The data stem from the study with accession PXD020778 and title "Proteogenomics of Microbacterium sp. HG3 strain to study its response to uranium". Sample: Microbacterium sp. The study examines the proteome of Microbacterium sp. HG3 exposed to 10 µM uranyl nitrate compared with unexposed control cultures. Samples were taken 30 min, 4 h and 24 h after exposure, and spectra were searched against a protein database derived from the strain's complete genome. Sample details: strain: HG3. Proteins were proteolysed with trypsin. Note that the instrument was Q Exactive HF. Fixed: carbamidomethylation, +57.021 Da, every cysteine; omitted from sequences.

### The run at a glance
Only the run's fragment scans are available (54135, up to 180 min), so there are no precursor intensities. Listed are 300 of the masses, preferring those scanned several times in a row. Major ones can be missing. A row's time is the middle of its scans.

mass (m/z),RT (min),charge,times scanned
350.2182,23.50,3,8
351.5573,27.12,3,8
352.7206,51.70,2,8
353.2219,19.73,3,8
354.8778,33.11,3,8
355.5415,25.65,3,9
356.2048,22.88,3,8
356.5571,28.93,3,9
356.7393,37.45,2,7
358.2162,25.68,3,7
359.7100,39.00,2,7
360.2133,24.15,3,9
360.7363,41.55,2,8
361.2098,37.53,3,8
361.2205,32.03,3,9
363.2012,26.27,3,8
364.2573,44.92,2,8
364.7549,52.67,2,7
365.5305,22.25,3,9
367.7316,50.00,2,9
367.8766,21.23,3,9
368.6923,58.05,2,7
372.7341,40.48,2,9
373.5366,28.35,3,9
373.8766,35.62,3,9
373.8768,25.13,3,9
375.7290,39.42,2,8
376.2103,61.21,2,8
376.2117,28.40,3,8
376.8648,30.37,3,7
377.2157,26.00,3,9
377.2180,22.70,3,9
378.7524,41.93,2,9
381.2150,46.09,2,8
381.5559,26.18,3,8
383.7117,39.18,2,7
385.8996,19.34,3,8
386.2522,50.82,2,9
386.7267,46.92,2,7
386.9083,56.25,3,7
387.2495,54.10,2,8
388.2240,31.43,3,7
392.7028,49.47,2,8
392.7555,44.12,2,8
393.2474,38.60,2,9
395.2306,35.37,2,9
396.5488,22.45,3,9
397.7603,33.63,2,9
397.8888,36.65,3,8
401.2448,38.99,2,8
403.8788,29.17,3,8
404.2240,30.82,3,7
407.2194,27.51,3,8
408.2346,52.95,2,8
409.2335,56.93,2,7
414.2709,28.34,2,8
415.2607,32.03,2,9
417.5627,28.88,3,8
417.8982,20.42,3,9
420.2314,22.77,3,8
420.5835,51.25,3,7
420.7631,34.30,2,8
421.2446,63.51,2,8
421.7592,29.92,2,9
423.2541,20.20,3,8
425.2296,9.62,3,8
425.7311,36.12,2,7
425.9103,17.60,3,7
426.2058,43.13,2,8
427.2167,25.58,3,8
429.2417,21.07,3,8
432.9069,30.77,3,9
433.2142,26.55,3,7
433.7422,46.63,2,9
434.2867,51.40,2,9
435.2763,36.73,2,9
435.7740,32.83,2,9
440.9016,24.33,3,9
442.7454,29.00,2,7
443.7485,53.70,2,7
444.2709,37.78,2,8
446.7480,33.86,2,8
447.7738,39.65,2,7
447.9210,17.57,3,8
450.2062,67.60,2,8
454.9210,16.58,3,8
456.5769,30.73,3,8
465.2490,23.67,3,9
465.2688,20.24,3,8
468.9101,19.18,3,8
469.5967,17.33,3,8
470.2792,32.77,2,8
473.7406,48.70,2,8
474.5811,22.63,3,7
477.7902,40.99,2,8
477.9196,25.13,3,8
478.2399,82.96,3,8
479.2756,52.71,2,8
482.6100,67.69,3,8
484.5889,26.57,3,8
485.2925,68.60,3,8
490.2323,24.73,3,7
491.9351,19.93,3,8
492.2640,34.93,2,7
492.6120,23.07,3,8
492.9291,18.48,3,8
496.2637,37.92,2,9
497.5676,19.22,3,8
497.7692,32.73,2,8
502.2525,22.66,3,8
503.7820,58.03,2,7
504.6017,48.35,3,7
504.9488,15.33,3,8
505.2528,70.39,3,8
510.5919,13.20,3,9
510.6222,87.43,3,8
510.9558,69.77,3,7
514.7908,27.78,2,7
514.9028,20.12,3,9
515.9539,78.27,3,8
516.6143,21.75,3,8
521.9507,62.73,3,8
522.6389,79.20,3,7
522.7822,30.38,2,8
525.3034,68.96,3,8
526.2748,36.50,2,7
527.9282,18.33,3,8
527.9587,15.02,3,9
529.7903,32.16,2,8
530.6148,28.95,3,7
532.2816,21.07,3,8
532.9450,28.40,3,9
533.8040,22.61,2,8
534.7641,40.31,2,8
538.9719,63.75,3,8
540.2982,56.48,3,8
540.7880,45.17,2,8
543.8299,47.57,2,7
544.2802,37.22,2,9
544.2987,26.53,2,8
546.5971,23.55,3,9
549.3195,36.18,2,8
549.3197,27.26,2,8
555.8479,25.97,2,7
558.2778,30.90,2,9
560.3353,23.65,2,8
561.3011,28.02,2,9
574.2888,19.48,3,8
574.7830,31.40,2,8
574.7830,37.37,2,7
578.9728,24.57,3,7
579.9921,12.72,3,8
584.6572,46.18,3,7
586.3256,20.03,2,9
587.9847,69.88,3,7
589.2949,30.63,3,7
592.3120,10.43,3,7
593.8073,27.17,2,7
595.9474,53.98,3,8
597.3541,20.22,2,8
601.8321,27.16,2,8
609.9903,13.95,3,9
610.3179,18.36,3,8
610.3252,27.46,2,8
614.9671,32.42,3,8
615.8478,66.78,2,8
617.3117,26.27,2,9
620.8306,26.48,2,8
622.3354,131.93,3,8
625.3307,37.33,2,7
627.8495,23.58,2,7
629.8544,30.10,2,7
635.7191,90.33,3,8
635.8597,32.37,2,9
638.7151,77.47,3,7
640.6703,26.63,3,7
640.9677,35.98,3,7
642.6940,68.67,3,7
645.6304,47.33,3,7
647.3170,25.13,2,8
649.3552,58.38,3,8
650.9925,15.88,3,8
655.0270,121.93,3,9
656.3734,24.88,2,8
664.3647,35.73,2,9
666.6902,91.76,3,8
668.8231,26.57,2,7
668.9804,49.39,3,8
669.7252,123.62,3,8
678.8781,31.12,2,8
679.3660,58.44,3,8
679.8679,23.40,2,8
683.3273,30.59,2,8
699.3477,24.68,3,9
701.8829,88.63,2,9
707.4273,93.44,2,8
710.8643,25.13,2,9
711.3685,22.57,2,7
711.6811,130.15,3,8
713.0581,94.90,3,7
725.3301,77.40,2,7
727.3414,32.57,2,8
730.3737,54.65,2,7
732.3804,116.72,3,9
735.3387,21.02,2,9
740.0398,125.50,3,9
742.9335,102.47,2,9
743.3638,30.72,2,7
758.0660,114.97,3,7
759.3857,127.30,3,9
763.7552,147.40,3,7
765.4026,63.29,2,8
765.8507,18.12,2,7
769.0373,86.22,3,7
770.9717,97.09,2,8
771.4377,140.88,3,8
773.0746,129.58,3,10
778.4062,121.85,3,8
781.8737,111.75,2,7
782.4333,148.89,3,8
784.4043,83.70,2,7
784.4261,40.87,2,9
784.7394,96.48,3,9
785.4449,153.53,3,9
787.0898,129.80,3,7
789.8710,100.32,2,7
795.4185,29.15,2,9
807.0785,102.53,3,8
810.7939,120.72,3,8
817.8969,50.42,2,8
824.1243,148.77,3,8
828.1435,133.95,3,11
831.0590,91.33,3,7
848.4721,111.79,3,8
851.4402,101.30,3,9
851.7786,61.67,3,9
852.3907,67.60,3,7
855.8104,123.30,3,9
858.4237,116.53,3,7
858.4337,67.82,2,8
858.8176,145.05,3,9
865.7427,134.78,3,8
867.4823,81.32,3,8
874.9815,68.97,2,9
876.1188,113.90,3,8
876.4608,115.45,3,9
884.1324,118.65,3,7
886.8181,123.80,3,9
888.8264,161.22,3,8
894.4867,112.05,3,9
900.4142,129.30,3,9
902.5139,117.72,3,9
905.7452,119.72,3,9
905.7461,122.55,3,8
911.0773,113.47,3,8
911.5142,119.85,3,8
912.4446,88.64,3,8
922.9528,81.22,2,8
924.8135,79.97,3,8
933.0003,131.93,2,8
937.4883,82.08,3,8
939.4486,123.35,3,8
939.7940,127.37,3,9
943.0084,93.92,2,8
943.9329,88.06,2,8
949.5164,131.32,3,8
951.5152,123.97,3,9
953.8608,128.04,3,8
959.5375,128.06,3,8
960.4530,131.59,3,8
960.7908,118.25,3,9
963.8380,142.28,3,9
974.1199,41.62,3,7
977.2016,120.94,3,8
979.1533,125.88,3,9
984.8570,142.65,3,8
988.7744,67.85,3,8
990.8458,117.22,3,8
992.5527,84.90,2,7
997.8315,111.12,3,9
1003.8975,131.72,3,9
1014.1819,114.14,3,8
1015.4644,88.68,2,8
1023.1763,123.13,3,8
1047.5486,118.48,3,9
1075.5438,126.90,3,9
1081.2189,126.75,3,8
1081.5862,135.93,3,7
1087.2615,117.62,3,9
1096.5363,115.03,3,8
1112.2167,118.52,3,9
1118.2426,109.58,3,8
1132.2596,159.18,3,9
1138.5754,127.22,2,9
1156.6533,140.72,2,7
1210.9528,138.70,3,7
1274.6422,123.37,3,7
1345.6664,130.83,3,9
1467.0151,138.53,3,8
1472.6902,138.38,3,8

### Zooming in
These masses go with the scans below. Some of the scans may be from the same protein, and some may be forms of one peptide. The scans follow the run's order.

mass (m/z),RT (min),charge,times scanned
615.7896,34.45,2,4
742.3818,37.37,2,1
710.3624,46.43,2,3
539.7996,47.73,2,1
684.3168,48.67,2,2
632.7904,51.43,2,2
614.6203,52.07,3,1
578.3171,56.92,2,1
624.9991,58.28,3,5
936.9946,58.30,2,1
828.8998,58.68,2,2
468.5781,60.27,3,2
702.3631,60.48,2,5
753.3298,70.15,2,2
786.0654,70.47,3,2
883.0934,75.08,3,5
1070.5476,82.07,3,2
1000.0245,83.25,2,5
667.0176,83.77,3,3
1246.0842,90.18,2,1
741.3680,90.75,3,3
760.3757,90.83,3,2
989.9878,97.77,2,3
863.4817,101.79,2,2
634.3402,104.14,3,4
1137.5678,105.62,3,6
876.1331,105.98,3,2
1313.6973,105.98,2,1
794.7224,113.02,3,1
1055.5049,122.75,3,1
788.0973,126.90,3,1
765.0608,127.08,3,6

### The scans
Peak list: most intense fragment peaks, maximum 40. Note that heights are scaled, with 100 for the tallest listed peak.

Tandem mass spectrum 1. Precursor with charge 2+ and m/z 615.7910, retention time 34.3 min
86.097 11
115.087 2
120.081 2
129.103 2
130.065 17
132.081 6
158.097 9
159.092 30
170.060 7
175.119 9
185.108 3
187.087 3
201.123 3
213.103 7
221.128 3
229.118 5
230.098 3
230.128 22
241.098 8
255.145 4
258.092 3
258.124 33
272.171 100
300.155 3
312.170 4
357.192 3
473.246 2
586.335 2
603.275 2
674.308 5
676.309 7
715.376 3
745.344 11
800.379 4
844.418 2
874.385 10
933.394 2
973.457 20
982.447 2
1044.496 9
Rank 1: WAVEAAESDPR
Confidence in the match: near certain
Identified fragments:
272.171 → y2
258.124 → b2
159.092 → immonium W
230.128 → a2
973.457 → y9
745.344 → y7
874.385 → y8
1044.496 → y10
175.119 → y1
229.118 → VE internal
674.308 → y6
255.145 → y2-NH3
201.123 → VE-CO internal
357.192 → b3
300.155 → AVE internal
603.275 → y5

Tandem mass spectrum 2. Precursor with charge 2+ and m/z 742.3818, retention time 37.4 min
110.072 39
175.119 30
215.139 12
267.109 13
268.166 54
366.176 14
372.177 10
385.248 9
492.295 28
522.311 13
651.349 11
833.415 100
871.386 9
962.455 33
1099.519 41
Rank 1: ATIVHEPEDAFVR
Confidence in the match: very likely
Protein: Dihydrolipoamide acetyltransferase (MLI01_00900, A0A4Y4B067, Microbacterium maritypicum)
Identified fragments:
833.415 → y7
268.166 → b3-H2O
1099.519 → y9
110.072 → immonium H
962.455 → y8
175.119 → y1
492.295 → y4
366.176 → VHE internal
522.311 → b5
267.109 → HE internal
215.139 → TI internal
651.349 → b6
385.248 → b4

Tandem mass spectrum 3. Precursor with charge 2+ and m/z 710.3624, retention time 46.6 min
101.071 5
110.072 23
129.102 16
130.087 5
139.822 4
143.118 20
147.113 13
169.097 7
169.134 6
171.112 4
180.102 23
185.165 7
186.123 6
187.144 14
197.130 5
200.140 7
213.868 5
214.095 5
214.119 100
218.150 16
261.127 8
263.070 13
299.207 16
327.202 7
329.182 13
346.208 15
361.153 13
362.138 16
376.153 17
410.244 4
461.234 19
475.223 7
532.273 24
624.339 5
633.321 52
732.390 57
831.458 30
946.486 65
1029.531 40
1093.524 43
Rank 1: GGVIM(ox)DVVTADQAK
Confidence in the match: near certain
Identified fragments:
214.119 → b3
946.486 → y9
732.390 → y7
633.321 → y6
1093.524 → y10
831.458 → y8
532.273 → y5
461.234 → y4
376.153 → IM(ox)D internal
362.138 → M(ox)DV internal
218.150 → y2
129.102 → y1-H2O
299.207 → a4
346.208 → y3
147.113 → y1
263.070 → M(ox)D internal
329.182 → y3-NH3
261.127 → IM(ox) internal
200.140 → y2-H2O
327.202 → b4
475.223 → VIM(ox)D internal
186.123 → a3
130.087 → y1-NH3
624.339 → b7-CH4SO
101.071 → immonium Q
410.244 → b5-CH4SO

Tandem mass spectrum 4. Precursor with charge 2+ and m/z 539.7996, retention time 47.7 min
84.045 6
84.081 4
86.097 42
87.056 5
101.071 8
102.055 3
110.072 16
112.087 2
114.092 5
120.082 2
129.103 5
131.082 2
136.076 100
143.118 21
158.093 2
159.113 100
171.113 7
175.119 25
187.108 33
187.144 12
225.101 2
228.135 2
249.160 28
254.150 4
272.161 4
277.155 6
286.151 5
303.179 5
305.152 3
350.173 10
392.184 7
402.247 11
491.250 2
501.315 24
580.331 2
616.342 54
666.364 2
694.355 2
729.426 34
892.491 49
Rank 1: SVYLDVVQR
Confidence in the match: near certain
Protein: Dihydrolipoamide acetyltransferase (MLI01_00900, A0A4Y4B067, Microbacterium maritypicum)
Identified fragments:
159.113 → a2
136.076 → immonium Y
616.342 → y5
892.491 → y7
86.097 → immonium L/I
729.426 → y6
187.108 → b2
249.160 → YL-CO internal
175.119 → y1
501.315 → y4
402.247 → y3
350.173 → b3
101.071 → immonium Q
392.184 → YLD internal
84.045 → immonium Q-NH3
277.155 → YL internal
303.179 → y2
286.151 → y2-NH3
158.093 → y1-NH3
112.087 → immonium R-NH3
228.135 → VQ internal
491.250 → VYLD internal

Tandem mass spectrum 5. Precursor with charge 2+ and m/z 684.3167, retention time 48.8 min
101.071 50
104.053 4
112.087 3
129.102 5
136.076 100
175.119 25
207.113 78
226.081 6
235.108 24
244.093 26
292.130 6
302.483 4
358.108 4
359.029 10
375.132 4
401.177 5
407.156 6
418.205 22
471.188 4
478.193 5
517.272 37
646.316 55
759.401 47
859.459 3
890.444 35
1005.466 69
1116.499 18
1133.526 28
Rank 1: AYQDMLEVNER
Confidence in the match: near certain
Protein: Glutamate racemase (murI, A0ACD4BA24, Microbacterium maritypicum)
Identified fragments:
136.076 → immonium Y
207.113 → a2
1005.466 → y8
646.316 → y5
101.071 → immonium Q
759.401 → y6
517.272 → y4
890.444 → y7
1133.526 → y9
244.093 → QD internal
175.119 → y1
235.108 → b2
418.205 → y3
1116.499 → y9-NH3
407.156 → YQD internal
292.130 → YQ internal
478.193 → b4
401.177 → y3-NH3
104.053 → immonium M
375.132 → QDM internal
112.087 → immonium R-NH3

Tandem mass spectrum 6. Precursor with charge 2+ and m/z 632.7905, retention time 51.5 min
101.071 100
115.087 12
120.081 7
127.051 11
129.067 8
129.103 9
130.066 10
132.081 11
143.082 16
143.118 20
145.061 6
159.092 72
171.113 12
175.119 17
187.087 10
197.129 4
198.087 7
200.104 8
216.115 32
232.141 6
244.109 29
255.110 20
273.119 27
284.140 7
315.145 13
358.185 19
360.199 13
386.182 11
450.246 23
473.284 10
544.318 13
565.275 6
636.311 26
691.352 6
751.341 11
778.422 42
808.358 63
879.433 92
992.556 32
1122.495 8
Rank 1: AAGWAGDADAFGR
Confidence in the match: near certain
Identified fragments:
159.092 → immonium W
808.358 → y8
636.311 → y6
450.246 → y4
358.185 → a4
175.119 → y1
143.082 → b2
315.145 → AGW internal
115.087 → a2
386.182 → b4
751.341 → y7
1122.495 → y11
200.104 → b3
120.081 → immonium F
565.275 → y5
232.141 → y2
Probably mixed in: GSQITFSALGQR, 2+, precursor 632.84. Ions: b2 145.061, b3 273.119, y3 360.199, y4 473.284, y5 544.318, y7 778.422, y9 992.556

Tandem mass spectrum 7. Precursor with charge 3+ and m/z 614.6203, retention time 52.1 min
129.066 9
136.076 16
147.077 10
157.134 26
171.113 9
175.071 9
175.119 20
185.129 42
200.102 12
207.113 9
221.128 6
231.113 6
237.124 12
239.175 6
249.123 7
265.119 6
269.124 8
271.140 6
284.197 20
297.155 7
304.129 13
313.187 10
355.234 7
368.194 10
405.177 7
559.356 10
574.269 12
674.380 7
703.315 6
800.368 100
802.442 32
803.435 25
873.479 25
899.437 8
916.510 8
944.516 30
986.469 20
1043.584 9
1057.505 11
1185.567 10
Rank 1: SSFTYAGAASVPEFHDR
Confidence in the match: near certain
Identified fragments:
800.368 → y6
986.469 → y8
175.119 → y1
136.076 → immonium Y
304.129 → b3-H2O
574.269 → y4
200.102 → AGA internal
1057.505 → y9
147.077 → a2
1185.567 → y11
175.071 → b2
899.437 → y7
405.177 → b4-H2O
703.315 → y5
271.140 → AGAA internal

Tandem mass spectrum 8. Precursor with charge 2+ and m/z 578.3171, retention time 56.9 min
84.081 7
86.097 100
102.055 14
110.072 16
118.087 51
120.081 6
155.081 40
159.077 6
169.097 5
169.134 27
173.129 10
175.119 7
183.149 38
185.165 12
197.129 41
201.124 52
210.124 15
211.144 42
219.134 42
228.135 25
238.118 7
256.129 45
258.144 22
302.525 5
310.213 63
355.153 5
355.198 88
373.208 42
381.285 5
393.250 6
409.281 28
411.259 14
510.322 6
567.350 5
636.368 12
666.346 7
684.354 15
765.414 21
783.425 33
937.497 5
Rank 1: VPIVTGSEPGTV
Confidence in the match: near certain
Identified fragments:
86.097 → immonium L/I
355.198 → y4-H2O
310.213 → b3
201.124 → y2-H2O
118.087 → y1
256.129 → PGT internal
211.144 → PI internal
219.134 → y2
373.208 → y4
197.129 → b2
155.081 → PG internal
183.149 → PI-CO internal
783.425 → b8
409.281 → b4
169.134 → a2
258.144 → y3-H2O
765.414 → b8-H2O
411.259 → PIVT internal
102.055 → immonium E
636.368 → b7-H2O
238.118 → PGT-H2O internal
159.077 → TG internal
937.497 → b10
567.350 → b6
381.285 → a4

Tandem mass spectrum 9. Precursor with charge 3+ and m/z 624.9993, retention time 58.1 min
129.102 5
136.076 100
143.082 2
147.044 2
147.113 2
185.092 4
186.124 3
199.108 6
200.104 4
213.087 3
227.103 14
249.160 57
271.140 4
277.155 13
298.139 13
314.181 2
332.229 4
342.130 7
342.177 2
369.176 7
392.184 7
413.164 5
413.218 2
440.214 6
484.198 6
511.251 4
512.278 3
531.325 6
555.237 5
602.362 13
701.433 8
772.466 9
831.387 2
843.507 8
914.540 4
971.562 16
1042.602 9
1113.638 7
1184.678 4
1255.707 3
Rank 1: YLDPEAAAAGAAAVAAQGKK
Confidence in the match: near certain
Protein: Phosphoglyceromutase (NMQ05_13720, A0ACD4B3T7, Microbacterium maritypicum)
Identified fragments:
136.076 → immonium Y
249.160 → a2
971.562 → y11
227.103 → PE internal
277.155 → b2
298.139 → PEA internal
602.362 → y6
1042.602 → y12
772.466 → y8
701.433 → y7
843.507 → y9
369.176 → PEAA internal
392.184 → b3
342.130 → DPE internal
1113.638 → y13
531.325 → y5
440.214 → PEAAA internal
199.108 → PE-CO internal
413.164 → DPEA internal
129.102 → y1-H2O
1184.678 → y14
332.229 → y3
271.140 → AAQ internal
914.540 → y10
511.251 → PEAAAA internal
200.104 → AQ internal
185.092 → DP-CO internal
1255.707 → y15
213.087 → DP internal
186.124 → GK internal
147.113 → y1
143.082 → AA internal
831.387 → b8
314.181 → QGK internal

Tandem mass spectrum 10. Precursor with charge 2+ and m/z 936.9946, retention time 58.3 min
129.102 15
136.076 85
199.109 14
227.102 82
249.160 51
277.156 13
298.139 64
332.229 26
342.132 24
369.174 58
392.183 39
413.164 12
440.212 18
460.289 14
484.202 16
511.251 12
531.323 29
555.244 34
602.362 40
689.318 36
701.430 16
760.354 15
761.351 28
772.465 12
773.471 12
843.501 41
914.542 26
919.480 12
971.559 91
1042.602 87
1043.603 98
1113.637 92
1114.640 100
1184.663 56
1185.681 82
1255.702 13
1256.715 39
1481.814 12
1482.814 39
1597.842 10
Same neutral mass as scan 9, at another charge and at about the same time. Recurring here: that scan's y8, y9, y10, y11, y12, y13, y14 and y15.
Rank 1: YLDPEAAAAGAAAVAAQGKK
Confidence in the match: near certain
Protein: Phosphoglyceromutase (NMQ05_13720, A0ACD4B3T7, Microbacterium maritypicum)
Identified fragments:
1114.640 → y13 isotope
1043.603 → y12 isotope
1113.637 → y13
971.559 → y11
1042.602 → y12
136.076 → immonium Y
227.102 → PE internal
298.139 → PEA internal
369.174 → PEAA internal
1184.663 → y14
249.160 → a2
843.501 → y9
602.362 → y6
392.183 → b3
689.318 → b6
531.323 → y5
914.542 → y10
332.229 → y3
342.132 → DPE internal
440.212 → PEAAA internal
701.430 → y7
129.102 → y1-H2O
760.354 → b7
460.289 → y4
199.109 → PE-CO internal
277.156 → b2
1255.702 → y15
772.465 → y8
1481.814 → y17
511.251 → PEAAAA internal
413.164 → DPEA internal

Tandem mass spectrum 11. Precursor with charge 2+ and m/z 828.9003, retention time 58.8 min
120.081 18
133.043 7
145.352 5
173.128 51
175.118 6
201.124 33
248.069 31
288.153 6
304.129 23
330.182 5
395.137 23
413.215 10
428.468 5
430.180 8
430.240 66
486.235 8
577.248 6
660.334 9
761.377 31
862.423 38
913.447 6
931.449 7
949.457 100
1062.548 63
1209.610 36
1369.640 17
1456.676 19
Rank 1: SISCFLSTTTEPGTR
Confidence in the match: near certain
Protein: 5-formyltetrahydrofolate cyclo-ligase (NMQ05_13395, A0ACD4B3L1, Microbacterium maritypicum)
Identified fragments:
949.457 → y9
430.240 → y4
1062.548 → y10
173.128 → a2
862.423 → y8
1209.610 → y11
201.124 → b2
761.377 → y7
248.069 → SC internal
395.137 → SCF internal
1456.676 → y13
120.081 → immonium F
1369.640 → y12
413.215 → y4-NH3
660.334 → y6
430.180 → b4-H2O
133.043 → immonium C(cam)
931.449 → y9-H2O
288.153 → b3
175.118 → y1
577.248 → b5-H2O

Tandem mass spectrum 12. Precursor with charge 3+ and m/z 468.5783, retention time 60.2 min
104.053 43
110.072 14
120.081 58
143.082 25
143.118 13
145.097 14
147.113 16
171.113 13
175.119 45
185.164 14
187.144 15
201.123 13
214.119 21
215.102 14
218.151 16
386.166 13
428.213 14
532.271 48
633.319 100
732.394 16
Against scan 3, the neutral mass is about 16.00 Da lighter. Recurring here: scan 3's b3, y1, y2, y5, y6 and y7.
Rank 1: GGVIMDVVTADQAK
Confidence in the match: very likely
Identified fragments:
633.319 → y6
532.271 → y5
104.053 → immonium M
214.119 → b3
147.113 → y1
732.394 → y7
218.151 → y2
215.102 → DV internal
386.166 → ADQA internal
201.123 → y2-NH3

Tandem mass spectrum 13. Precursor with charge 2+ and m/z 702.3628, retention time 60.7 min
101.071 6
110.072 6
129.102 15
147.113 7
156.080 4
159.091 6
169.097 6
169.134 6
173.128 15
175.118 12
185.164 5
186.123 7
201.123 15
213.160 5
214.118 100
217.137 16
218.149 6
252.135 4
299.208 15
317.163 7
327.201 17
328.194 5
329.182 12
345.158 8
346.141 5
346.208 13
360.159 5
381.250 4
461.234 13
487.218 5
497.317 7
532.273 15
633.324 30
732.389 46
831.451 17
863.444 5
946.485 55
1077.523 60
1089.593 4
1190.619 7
The same neutral mass as scan 12, in a different charge state. Shared peaks include scan 12's b3, y1, y2, y5, y6 and y7.
Rank 1: GGVIMDVVTADQAK
Confidence in the match: near certain
Identified fragments:
214.118 → b3
1077.523 → y10
946.485 → y9
732.389 → y7
633.324 → y6
831.451 → y8
327.201 → b4
299.208 → a4
129.102 → y1-H2O
532.273 → y5
201.123 → y2-NH3
346.208 → y3
461.234 → y4
329.182 → y3-NH3
1190.619 → y11
147.113 → y1
186.123 → a3
101.071 → immonium Q
218.149 → y2
360.159 → IMD internal
213.160 → VI internal
346.141 → MDV internal
185.164 → VI-CO internal

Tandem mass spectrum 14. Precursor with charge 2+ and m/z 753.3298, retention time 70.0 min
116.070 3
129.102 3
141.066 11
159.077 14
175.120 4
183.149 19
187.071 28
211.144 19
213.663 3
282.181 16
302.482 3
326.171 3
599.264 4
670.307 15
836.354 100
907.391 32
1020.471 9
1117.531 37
Rank 1: GESDPLAPMSWCR
Confidence in the match: near certain
Protein: Dihydrolipoamide acetyltransferase (MLI01_00900, A0A4Y4B067, Microbacterium maritypicum)
Identified fragments:
836.354 → y6
1117.531 → y9
907.391 → y7
187.071 → b2
183.149 → PL-CO internal
211.144 → PL internal
282.181 → PLA internal
670.307 → b7
159.077 → a2
1020.471 → y8
599.264 → b6
175.120 → y1
326.171 → DPL internal

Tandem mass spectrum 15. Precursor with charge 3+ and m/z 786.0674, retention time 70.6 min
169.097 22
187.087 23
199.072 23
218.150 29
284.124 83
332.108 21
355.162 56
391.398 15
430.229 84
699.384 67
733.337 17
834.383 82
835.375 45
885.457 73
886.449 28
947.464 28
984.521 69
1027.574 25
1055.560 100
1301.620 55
Rank 1: RGEGVSIWVAPADAITTSDPDAK
Confidence in the match: very likely
Protein: 1,2-phenylacetyl-CoA epoxidase subunit B (paaB, A0ACD4B9L8, Microbacterium maritypicum)
Identified fragments:
1055.560 → b10
430.229 → y4
284.124 → PAD internal
834.383 → y8
885.457 → b8
984.521 → b9
699.384 → b7
355.162 → APAD internal
1301.620 → y13
218.150 → y2
947.464 → y9
169.097 → AP internal
733.337 → y7

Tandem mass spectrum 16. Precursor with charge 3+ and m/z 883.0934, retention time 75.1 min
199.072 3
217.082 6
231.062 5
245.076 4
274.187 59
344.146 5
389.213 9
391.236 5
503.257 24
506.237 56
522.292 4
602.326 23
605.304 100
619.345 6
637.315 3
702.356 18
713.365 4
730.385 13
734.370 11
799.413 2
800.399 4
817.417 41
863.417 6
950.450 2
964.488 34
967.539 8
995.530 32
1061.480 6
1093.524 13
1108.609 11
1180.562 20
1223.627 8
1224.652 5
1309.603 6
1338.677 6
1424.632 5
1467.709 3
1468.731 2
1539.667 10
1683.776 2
Rank 1: RSFDVPPPVLDDESEFSQVNDVR
Confidence in the match: near certain
Protein: Phosphoglyceromutase (NMQ05_13720, A0ACD4B3T7, Microbacterium maritypicum)
Identified fragments:
605.304 → b5
274.187 → y2
506.237 → b4
817.417 → y7
964.488 → y8
995.530 → b9
503.257 → y4
602.326 → y5
1180.562 → y10
702.356 → b6
1093.524 → y9
730.385 → y6
1108.609 → b10
734.370 → b13++
1539.667 → y13
389.213 → y3
1223.627 → b11
967.539 → a9
619.345 → PPPVLD internal
217.082 → ES internal
1309.603 → y11
1338.677 → b12
391.236 → VPPP internal
344.146 → LDD internal
1424.632 → y12
231.062 → DD internal
713.365 → y6-NH3
800.399 → y7-NH3
522.292 → PPVLD internal
245.076 → DE internal
199.072 → ES-H2O internal
1467.709 → b13
637.315 → PPVLDD internal
799.413 → b7
1683.776 → b15
950.450 → b17-H2O++

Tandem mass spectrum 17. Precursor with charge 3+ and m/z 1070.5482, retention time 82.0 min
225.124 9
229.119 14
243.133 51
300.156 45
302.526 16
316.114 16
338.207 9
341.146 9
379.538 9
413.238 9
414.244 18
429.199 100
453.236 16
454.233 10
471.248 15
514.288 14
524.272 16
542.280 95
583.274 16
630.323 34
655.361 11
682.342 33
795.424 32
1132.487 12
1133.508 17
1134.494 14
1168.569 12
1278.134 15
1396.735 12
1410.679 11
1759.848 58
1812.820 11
Rank 1: EIIDAIPGADLEVIPDHGHGTLISDSEPAAR with an M+1 precursor
Confidence in the match: very likely
Protein: Dihydrolipoamide acetyltransferase (MLI01_00900, A0A4Y4B067, Microbacterium maritypicum)
Identified fragments:
429.199 → ADLE internal
542.280 → b5
1759.848 → y17
243.133 → b2
300.156 → IDA internal
630.323 → y6
414.244 → y4
583.274 → PGADLE internal
453.236 → b4-H2O
524.272 → b5-H2O
471.248 → b4
229.119 → ID internal
514.288 → a5
655.361 → b6
1410.679 → y14
338.207 → b3-H2O
225.124 → b2-H2O
413.238 → IIDA internal
341.146 → PGAD internal

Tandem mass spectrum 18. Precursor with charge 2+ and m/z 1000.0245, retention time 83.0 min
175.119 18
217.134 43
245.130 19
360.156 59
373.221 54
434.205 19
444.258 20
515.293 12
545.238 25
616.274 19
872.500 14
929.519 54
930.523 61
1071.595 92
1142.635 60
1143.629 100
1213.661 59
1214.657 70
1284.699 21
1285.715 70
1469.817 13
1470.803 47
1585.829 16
Rank 1: VAPFDGQAAAAAGPFLAAPTR
Confidence in the match: near certain
Identified fragments:
1071.595 → y11
1214.657 → y13 isotope
930.523 → y9 isotope
1142.635 → y12
1213.661 → y13
360.156 → PFD internal
373.221 → y3
929.519 → y9
217.134 → PF-CO internal
545.238 → PFDGQ internal
1284.699 → y14
444.258 → y4
616.274 → PFDGQA internal
245.130 → PF internal
175.119 → y1
872.500 → y8
515.293 → y5

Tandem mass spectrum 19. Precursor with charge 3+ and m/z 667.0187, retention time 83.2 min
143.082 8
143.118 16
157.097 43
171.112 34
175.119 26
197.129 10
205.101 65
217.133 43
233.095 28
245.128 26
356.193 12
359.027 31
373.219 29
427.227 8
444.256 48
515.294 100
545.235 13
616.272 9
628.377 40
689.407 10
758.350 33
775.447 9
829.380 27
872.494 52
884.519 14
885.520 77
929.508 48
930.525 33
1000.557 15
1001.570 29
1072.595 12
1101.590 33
The same neutral mass as scan 18, at another charge and at about the same time. The peaks in common include that scan's y1, y3, y4, y5 and y8.
Rank 1: VAPFDGQAAAAAGPFLAAPTR
Confidence in the match: near certain
Identified fragments:
515.294 → y5
872.494 → y8
444.256 → y4
217.133 → PF-CO internal
628.377 → y6
171.112 → b2
373.219 → y3
245.128 → PF internal
175.119 → y1
143.118 → a2
1000.557 → y10
545.235 → PFDGQ internal
356.193 → y3-NH3
616.272 → PFDGQA internal
775.447 → y7
427.227 → y4-NH3
143.082 → AA internal

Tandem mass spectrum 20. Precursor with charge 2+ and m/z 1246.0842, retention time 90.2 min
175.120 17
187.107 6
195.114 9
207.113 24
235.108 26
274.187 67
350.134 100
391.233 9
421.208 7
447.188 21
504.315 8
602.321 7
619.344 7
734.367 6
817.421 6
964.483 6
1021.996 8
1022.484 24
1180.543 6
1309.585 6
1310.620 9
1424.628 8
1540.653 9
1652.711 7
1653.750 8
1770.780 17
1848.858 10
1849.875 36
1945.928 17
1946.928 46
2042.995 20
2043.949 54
Against scan 16, this peptide measures about 156.10 Da lighter. Shared peaks include that scan's y2, y5, y7, y8, y10, y11 and y12. Shifted by that mass: that scan's b4 to 350.134 (b3 here).
Rank 1: SFDVPPPVLDDESEFSQVNDVR
Confidence in the match: near certain
Protein: Phosphoglyceromutase (NMQ05_13720, A0ACD4B3T7, Microbacterium maritypicum)
Identified fragments:
350.134 → b3
274.187 → y2
235.108 → b2
207.113 → a2
2042.995 → y18
1945.928 → y17
175.120 → y1
1848.858 → y16
391.233 → VPPP internal
195.114 → PP internal
1424.628 → y12
504.315 → PPPVL internal
1021.996 → y18++
1652.711 → y14
619.344 → PPPVLD internal
602.321 → y5
817.421 → y7
1180.543 → y10
964.483 → y8
1309.585 → y11

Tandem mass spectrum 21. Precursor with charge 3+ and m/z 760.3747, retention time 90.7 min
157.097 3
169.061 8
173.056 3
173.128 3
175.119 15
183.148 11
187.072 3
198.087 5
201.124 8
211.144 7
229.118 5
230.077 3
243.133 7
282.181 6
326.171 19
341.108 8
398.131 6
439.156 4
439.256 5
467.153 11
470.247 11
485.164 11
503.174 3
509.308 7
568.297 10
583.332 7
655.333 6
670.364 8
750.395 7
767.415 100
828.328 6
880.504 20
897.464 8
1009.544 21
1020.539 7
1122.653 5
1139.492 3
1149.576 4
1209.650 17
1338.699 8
Rank 1: EGGDGSPLDLESLELPSLSAHR
Confidence in the match: near certain
Identified fragments:
767.415 → y7
1009.544 → y9
880.504 → y8
326.171 → PLD internal
1209.650 → y11
175.119 → y1
485.164 → b6-H2O
183.148 → PL-CO internal
470.247 → y4
568.297 → PLDLE internal
341.108 → b4-H2O
201.124 → SL internal
1338.699 → y12
169.061 → b2-H2O
670.364 → y6
243.133 → LE internal
750.395 → y7-NH3
211.144 → PL internal
583.332 → y5
398.131 → b5-H2O
655.333 → PLDLES internal
229.118 → LD internal
439.256 → PLDL internal
1139.492 → b12-H2O
230.077 → GGD internal
187.072 → b2
173.056 → GD internal
503.174 → b6
173.128 → SL-CO internal

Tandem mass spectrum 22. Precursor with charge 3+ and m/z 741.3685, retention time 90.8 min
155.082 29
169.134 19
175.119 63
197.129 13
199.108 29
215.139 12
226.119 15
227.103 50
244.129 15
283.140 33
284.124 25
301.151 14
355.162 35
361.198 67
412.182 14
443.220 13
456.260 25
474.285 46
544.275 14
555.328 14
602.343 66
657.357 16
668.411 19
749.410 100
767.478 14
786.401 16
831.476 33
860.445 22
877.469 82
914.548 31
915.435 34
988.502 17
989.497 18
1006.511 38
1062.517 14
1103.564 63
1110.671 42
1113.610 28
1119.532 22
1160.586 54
Rank 1: DKAQTLEEFGPEQFQLWR
Confidence in the match: near certain
Protein: Phosphoglyceromutase (NMQ05_13720, A0ACD4B3T7, Microbacterium maritypicum)
Identified fragments:
749.410 → y5
877.469 → y6
361.198 → y2
602.343 → y4
175.119 → y1
1103.564 → y8
1160.586 → y9
227.103 → b2-NH3
474.285 → y3
1006.511 → y7
355.162 → PEQ internal
915.435 → b8
283.140 → AQT-H2O internal
155.082 → GP internal
284.124 → GPE internal
860.445 → y6-NH3
1119.532 → b10
989.497 → y7-H2O isotope
988.502 → y7-H2O
786.401 → b7
657.357 → b6
244.129 → b2
226.119 → b2-H2O
412.182 → GPEQ internal
301.151 → AQT internal
1062.517 → b9
544.275 → b5
197.129 → TL-H2O internal
215.139 → TL internal
Probably mixed in: HGPIALIEPGQPVFVLVPSPR, 3+, precursor 741.76. Ions: y4 456.260, y5 555.328, y6 668.411, y7 767.478, b8 831.476, y8 914.548, y10 1110.671, b11 1113.610

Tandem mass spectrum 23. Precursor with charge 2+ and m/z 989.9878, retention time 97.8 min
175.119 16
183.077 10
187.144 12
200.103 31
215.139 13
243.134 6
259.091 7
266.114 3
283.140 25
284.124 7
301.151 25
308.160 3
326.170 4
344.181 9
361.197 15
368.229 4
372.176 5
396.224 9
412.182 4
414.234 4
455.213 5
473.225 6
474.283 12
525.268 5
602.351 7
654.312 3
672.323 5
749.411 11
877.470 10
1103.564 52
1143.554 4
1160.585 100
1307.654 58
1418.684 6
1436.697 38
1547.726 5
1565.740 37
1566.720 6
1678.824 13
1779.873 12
Against scan 22, the neutral mass is about 243.12 Da lighter. The peaks in common include that scan's y1, y2, y3, y5, y6, y8 and y9. Shifted by that mass: that scan's b5 to 301.151 (b3 here), b6 to 414.234 (b4 here), b8 to 672.323 (b6 here).
Rank 1: AQTLEEFGPEQFQLWR
Confidence in the match: near certain
Protein: Phosphoglyceromutase (NMQ05_13720, A0ACD4B3T7, Microbacterium maritypicum)
Identified fragments:
1160.585 → y9
1307.654 → y10
1103.564 → y8
1436.697 → y11
1565.740 → y12
200.103 → b2
283.140 → b3-H2O
301.151 → b3
175.119 → y1
361.197 → y2
1678.824 → y13
215.139 → TL internal
187.144 → TL-CO internal
1779.873 → y14
474.283 → y3
749.411 → y5
877.470 → y6
183.077 → b2-NH3
396.224 → b4-H2O
344.181 → TLE internal
259.091 → EE internal
284.124 → b3-NH3
473.225 → TLEE internal
243.134 → LE internal
1418.684 → y11-H2O
1547.726 → y12-H2O
525.268 → b5-H2O
672.323 → b6
372.176 → LEE internal
326.170 → TLE-H2O internal
1143.554 → y9-NH3
414.234 → b4
412.182 → GPEQ internal
654.312 → b6-H2O

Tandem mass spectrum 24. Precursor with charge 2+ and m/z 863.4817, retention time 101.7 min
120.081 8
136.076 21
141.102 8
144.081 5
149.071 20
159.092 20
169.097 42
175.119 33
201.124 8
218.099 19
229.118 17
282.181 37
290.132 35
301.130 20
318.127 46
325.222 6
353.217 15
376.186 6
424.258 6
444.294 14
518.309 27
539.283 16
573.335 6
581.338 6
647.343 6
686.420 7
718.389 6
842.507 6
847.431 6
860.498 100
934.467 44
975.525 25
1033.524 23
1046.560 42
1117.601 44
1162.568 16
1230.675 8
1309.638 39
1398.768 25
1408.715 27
Rank 1: LDVPALAADPVSAAFIR
Confidence in the match: near certain
Identified fragments:
860.498 → y8
1117.601 → y11
1046.560 → y10
282.181 → PAL internal
175.119 → y1
975.525 → y9
1398.768 → y14
229.118 → b2
539.283 → PALAAD internal
353.217 → PALA internal
120.081 → immonium F
1230.675 → y12
201.124 → a2
424.258 → PALAA internal
647.343 → y6-NH3
Probably mixed in: WMVFEVSEAEPFVR, 2+, precursor 863.42. Ions: b2 318.127, y4 518.309, y6 718.389, y7 847.431, y8 934.467, y9 1033.524, y10 1162.568, y11 1309.638, y12 1408.715

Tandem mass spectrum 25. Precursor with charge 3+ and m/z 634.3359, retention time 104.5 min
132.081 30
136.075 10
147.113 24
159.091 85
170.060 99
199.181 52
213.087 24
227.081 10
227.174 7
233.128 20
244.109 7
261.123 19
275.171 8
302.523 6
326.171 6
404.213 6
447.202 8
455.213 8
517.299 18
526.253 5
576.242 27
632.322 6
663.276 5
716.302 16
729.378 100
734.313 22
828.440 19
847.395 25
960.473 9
Rank 1: LLPYWESAIVPDLEAGK
Confidence in the match: very likely
Protein: Phosphoglyceromutase (NMQ05_13720, A0ACD4B3T7, Microbacterium maritypicum)
Identified fragments:
729.378 → y7
159.091 → immonium W
199.181 → a2
576.242 → PYWE internal
213.087 → PD internal
147.113 → y1
734.313 → PYWESA internal
233.128 → PY-CO internal
261.123 → PY internal
828.440 → y8
517.299 → y5
136.075 → immonium Y
960.473 → b8
447.202 → PYW internal
455.213 → PDLE internal
275.171 → y3
227.174 → b2
326.171 → PDL internal
632.322 → y6
404.213 → y4
526.253 → PDLEA internal
663.276 → PYWES internal

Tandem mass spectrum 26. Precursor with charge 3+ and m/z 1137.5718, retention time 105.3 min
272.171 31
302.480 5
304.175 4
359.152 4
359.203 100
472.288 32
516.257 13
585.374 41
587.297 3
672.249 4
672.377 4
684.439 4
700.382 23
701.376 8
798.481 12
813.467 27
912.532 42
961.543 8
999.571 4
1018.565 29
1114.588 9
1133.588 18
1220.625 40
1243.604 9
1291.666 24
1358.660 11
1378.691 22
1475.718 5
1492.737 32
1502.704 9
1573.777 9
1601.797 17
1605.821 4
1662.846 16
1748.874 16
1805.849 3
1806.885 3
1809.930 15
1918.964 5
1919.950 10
Rank 1: RFPDAILVSDEDGSVFGLNSASDGYNVIISPR
Confidence in the match: near certain
Identified fragments:
359.203 → y3
912.532 → b8
585.374 → y5
1220.625 → y11
1492.737 → y14
472.288 → y4
272.171 → y2
1018.565 → y9
813.467 → b7
1291.666 → y12
700.382 → b6
1378.691 → y13
1133.588 → y10
1601.797 → b15
1662.846 → y16
1748.874 → b16
1809.930 → y17
516.257 → b4
798.481 → y7
1358.660 → b12
1573.777 → a15
1114.588 → b10
1502.704 → b14
961.543 → y8
1918.964 → b18
1475.718 → y14-NH3
1605.821 → y15
304.175 → b2
999.571 → b9
684.439 → y6
1805.849 → b17
587.297 → b5

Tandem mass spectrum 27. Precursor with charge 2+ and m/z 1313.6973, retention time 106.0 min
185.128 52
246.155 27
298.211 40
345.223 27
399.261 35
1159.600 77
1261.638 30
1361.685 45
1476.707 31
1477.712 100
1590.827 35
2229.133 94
Rank 1: ALLTPEGLELLDTTGPIESTTEVAR
Confidence in the match: very likely
Identified fragments:
1159.600 → y11
185.128 → b2
1361.685 → y13
298.211 → b3
399.261 → b4
1476.707 → y14
345.223 → y3
246.155 → y2

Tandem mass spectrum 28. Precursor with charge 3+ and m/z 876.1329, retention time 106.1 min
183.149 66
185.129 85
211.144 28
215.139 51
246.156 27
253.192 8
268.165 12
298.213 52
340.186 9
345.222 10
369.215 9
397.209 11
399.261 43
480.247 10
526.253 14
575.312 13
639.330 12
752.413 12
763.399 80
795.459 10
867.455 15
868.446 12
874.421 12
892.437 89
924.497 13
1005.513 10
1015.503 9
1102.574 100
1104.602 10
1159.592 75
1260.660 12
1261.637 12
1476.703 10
The same neutral mass as scan 27, in a different charge state and at about the same time. The peaks in common include scan 27's b2, b3, b4, y2, y3, y11 and y14.
Rank 1: ALLTPEGLELLDTTGPIESTTEVAR
Confidence in the match: near certain
Identified fragments:
1102.574 → y10
892.437 → y8
185.129 → b2
763.399 → y7
1159.592 → y11
183.149 → PI-CO internal
298.213 → b3
215.139 → LT internal
399.261 → b4
211.144 → PI internal
246.156 → y2
526.253 → PEGLE internal
575.312 → y5
924.497 → b9
268.165 → GPI internal
1260.660 → y12
639.330 → PEGLEL internal
874.421 → y8-H2O
397.209 → PEGL internal
795.459 → b8
345.222 → y3
1005.513 → y9
1476.703 → y14
369.215 → TGPI internal
340.186 → PIE internal

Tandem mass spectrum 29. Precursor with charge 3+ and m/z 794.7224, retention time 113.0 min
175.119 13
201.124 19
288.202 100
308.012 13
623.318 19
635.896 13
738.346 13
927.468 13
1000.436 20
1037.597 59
Rank 1: VEQEVLQAAVSEVFDDGYDIR
Confidence in the match: very likely
Identified fragments:
288.202 → y2
1000.436 → y8
201.124 → a2
623.318 → y5
738.346 → y6
175.119 → y1

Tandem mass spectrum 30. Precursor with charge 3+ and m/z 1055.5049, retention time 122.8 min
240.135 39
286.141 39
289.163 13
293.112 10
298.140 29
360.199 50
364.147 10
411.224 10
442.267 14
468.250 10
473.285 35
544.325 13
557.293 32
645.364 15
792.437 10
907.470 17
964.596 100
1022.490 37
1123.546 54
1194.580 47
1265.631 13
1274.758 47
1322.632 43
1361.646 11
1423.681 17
Rank 1: GDLLASPDATASYVYEATGASTDDFTALANR with an M+1 precursor
Confidence in the match: very likely
Protein: Glutamate racemase (murI, A0ACD4BA24, Microbacterium maritypicum)
Identified fragments:
1123.546 → y10
360.199 → y3
286.141 → b3
1022.490 → y9
473.285 → y4
557.293 → b6
907.470 → y8
645.364 → y6
289.163 → y2
544.325 → y5
1361.646 → b14
792.437 → y7
293.112 → YE internal

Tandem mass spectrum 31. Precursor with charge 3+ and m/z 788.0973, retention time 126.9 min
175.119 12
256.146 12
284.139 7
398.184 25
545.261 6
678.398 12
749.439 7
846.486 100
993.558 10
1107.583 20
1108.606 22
Rank 1: LQLVSFTGMLHAAVLEKYWR
Confidence in the match: toss-up
Protein: Uncharacterized protein (NMQ05_18125, A0ACD4B5Y6, Microbacterium maritypicum), if the peptide is right
Identified fragments:
846.486 → b8
175.119 → y1
993.558 → y7

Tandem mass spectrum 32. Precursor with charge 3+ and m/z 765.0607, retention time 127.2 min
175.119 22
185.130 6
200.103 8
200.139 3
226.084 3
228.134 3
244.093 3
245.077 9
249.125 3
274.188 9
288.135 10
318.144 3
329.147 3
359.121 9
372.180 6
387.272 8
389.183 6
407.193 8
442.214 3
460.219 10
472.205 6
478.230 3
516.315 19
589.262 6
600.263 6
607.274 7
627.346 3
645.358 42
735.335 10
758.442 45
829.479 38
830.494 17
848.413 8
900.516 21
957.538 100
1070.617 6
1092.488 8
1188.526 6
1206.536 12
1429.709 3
Rank 1: no confident match

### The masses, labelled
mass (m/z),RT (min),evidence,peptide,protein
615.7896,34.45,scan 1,WAVEAAESDPR,-
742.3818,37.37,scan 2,ATIVHEPEDAFVR,Dihydrolipoamide acetyltransferase (A0A4Y4B067)
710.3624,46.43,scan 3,GGVIM(ox)DVVTADQAK,-
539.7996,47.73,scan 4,SVYLDVVQR,Dihydrolipoamide acetyltransferase (A0A4Y4B067)
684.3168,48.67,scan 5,AYQDMLEVNER,murI
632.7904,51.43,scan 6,AAGWAGDADAFGR,-
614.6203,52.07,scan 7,SSFTYAGAASVPEFHDR,-
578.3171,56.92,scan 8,VPIVTGSEPGTV,-
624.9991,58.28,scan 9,YLDPEAAAAGAAAVAAQGKK,Phosphoglyceromutase (A0ACD4B3T7)
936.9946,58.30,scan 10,YLDPEAAAAGAAAVAAQGKK,Phosphoglyceromutase (A0ACD4B3T7)
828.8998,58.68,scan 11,SISCFLSTTTEPGTR,5-formyltetrahydrofolate cyclo-ligase (A0ACD4B3L1)
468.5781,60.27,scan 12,GGVIMDVVTADQAK,-
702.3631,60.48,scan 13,GGVIMDVVTADQAK,-
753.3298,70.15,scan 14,GESDPLAPMSWCR,Dihydrolipoamide acetyltransferase (A0A4Y4B067)
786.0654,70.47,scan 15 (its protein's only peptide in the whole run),RGEGVSIWVAPADAITTSDPDAK,paaB (rests on one peptide)
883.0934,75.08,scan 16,RSFDVPPPVLDDESEFSQVNDVR,Phosphoglyceromutase (A0ACD4B3T7)
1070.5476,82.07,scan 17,EIIDAIPGADLEVIPDHGHGTLISDSEPAAR with an M+1 precursor,Dihydrolipoamide acetyltransferase (A0A4Y4B067)
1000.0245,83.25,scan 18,VAPFDGQAAAAAGPFLAAPTR,-
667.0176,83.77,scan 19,VAPFDGQAAAAAGPFLAAPTR,-
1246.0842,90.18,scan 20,SFDVPPPVLDDESEFSQVNDVR,Phosphoglyceromutase (A0ACD4B3T7)
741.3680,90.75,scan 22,DKAQTLEEFGPEQFQLWR,Phosphoglyceromutase (A0ACD4B3T7)
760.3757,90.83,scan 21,EGGDGSPLDLESLELPSLSAHR,-
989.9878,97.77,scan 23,AQTLEEFGPEQFQLWR,Phosphoglyceromutase (A0ACD4B3T7)
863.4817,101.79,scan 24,LDVPALAADPVSAAFIR,-
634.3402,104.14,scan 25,LLPYWESAIVPDLEAGK,Phosphoglyceromutase (A0ACD4B3T7)
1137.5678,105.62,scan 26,RFPDAILVSDEDGSVFGLNSASDGYNVIISPR,-
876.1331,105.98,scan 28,ALLTPEGLELLDTTGPIESTTEVAR,-
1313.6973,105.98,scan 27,ALLTPEGLELLDTTGPIESTTEVAR,-
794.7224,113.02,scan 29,VEQEVLQAAVSEVFDDGYDIR,-
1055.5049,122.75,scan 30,GDLLASPDATASYVYEATGASTDDFTALANR with an M+1 precursor,murI
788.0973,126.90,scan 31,LQLVSFTGMLHAAVLEKYWR (only a guess),"Uncharacterized protein (A0ACD4B5Y6), if the peptide is right"
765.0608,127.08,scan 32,unknown,-

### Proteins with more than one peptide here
- Scans 2, 4, 14 and 17: 4 peptides of Dihydrolipoamide acetyltransferase (MLI01_00900, A0A4Y4B067, Microbacterium maritypicum). These scans cover residues 55-63, 186-198 and 208-251 of its 260 residues.
- Scans 5 and 30: 2 peptides of Glutamate racemase (murI, A0ACD4BA24, Microbacterium maritypicum). These scans cover residues 125-135 and 221-251 of its 276 residues.
- Scans 9, 10, 16, 20, 22, 23 and 25: 6 peptides of Phosphoglyceromutase (NMQ05_13720, A0ACD4B3T7, Microbacterium maritypicum). These scans cover residues 100-140, 161-177 and 230-249 of its 249 residues.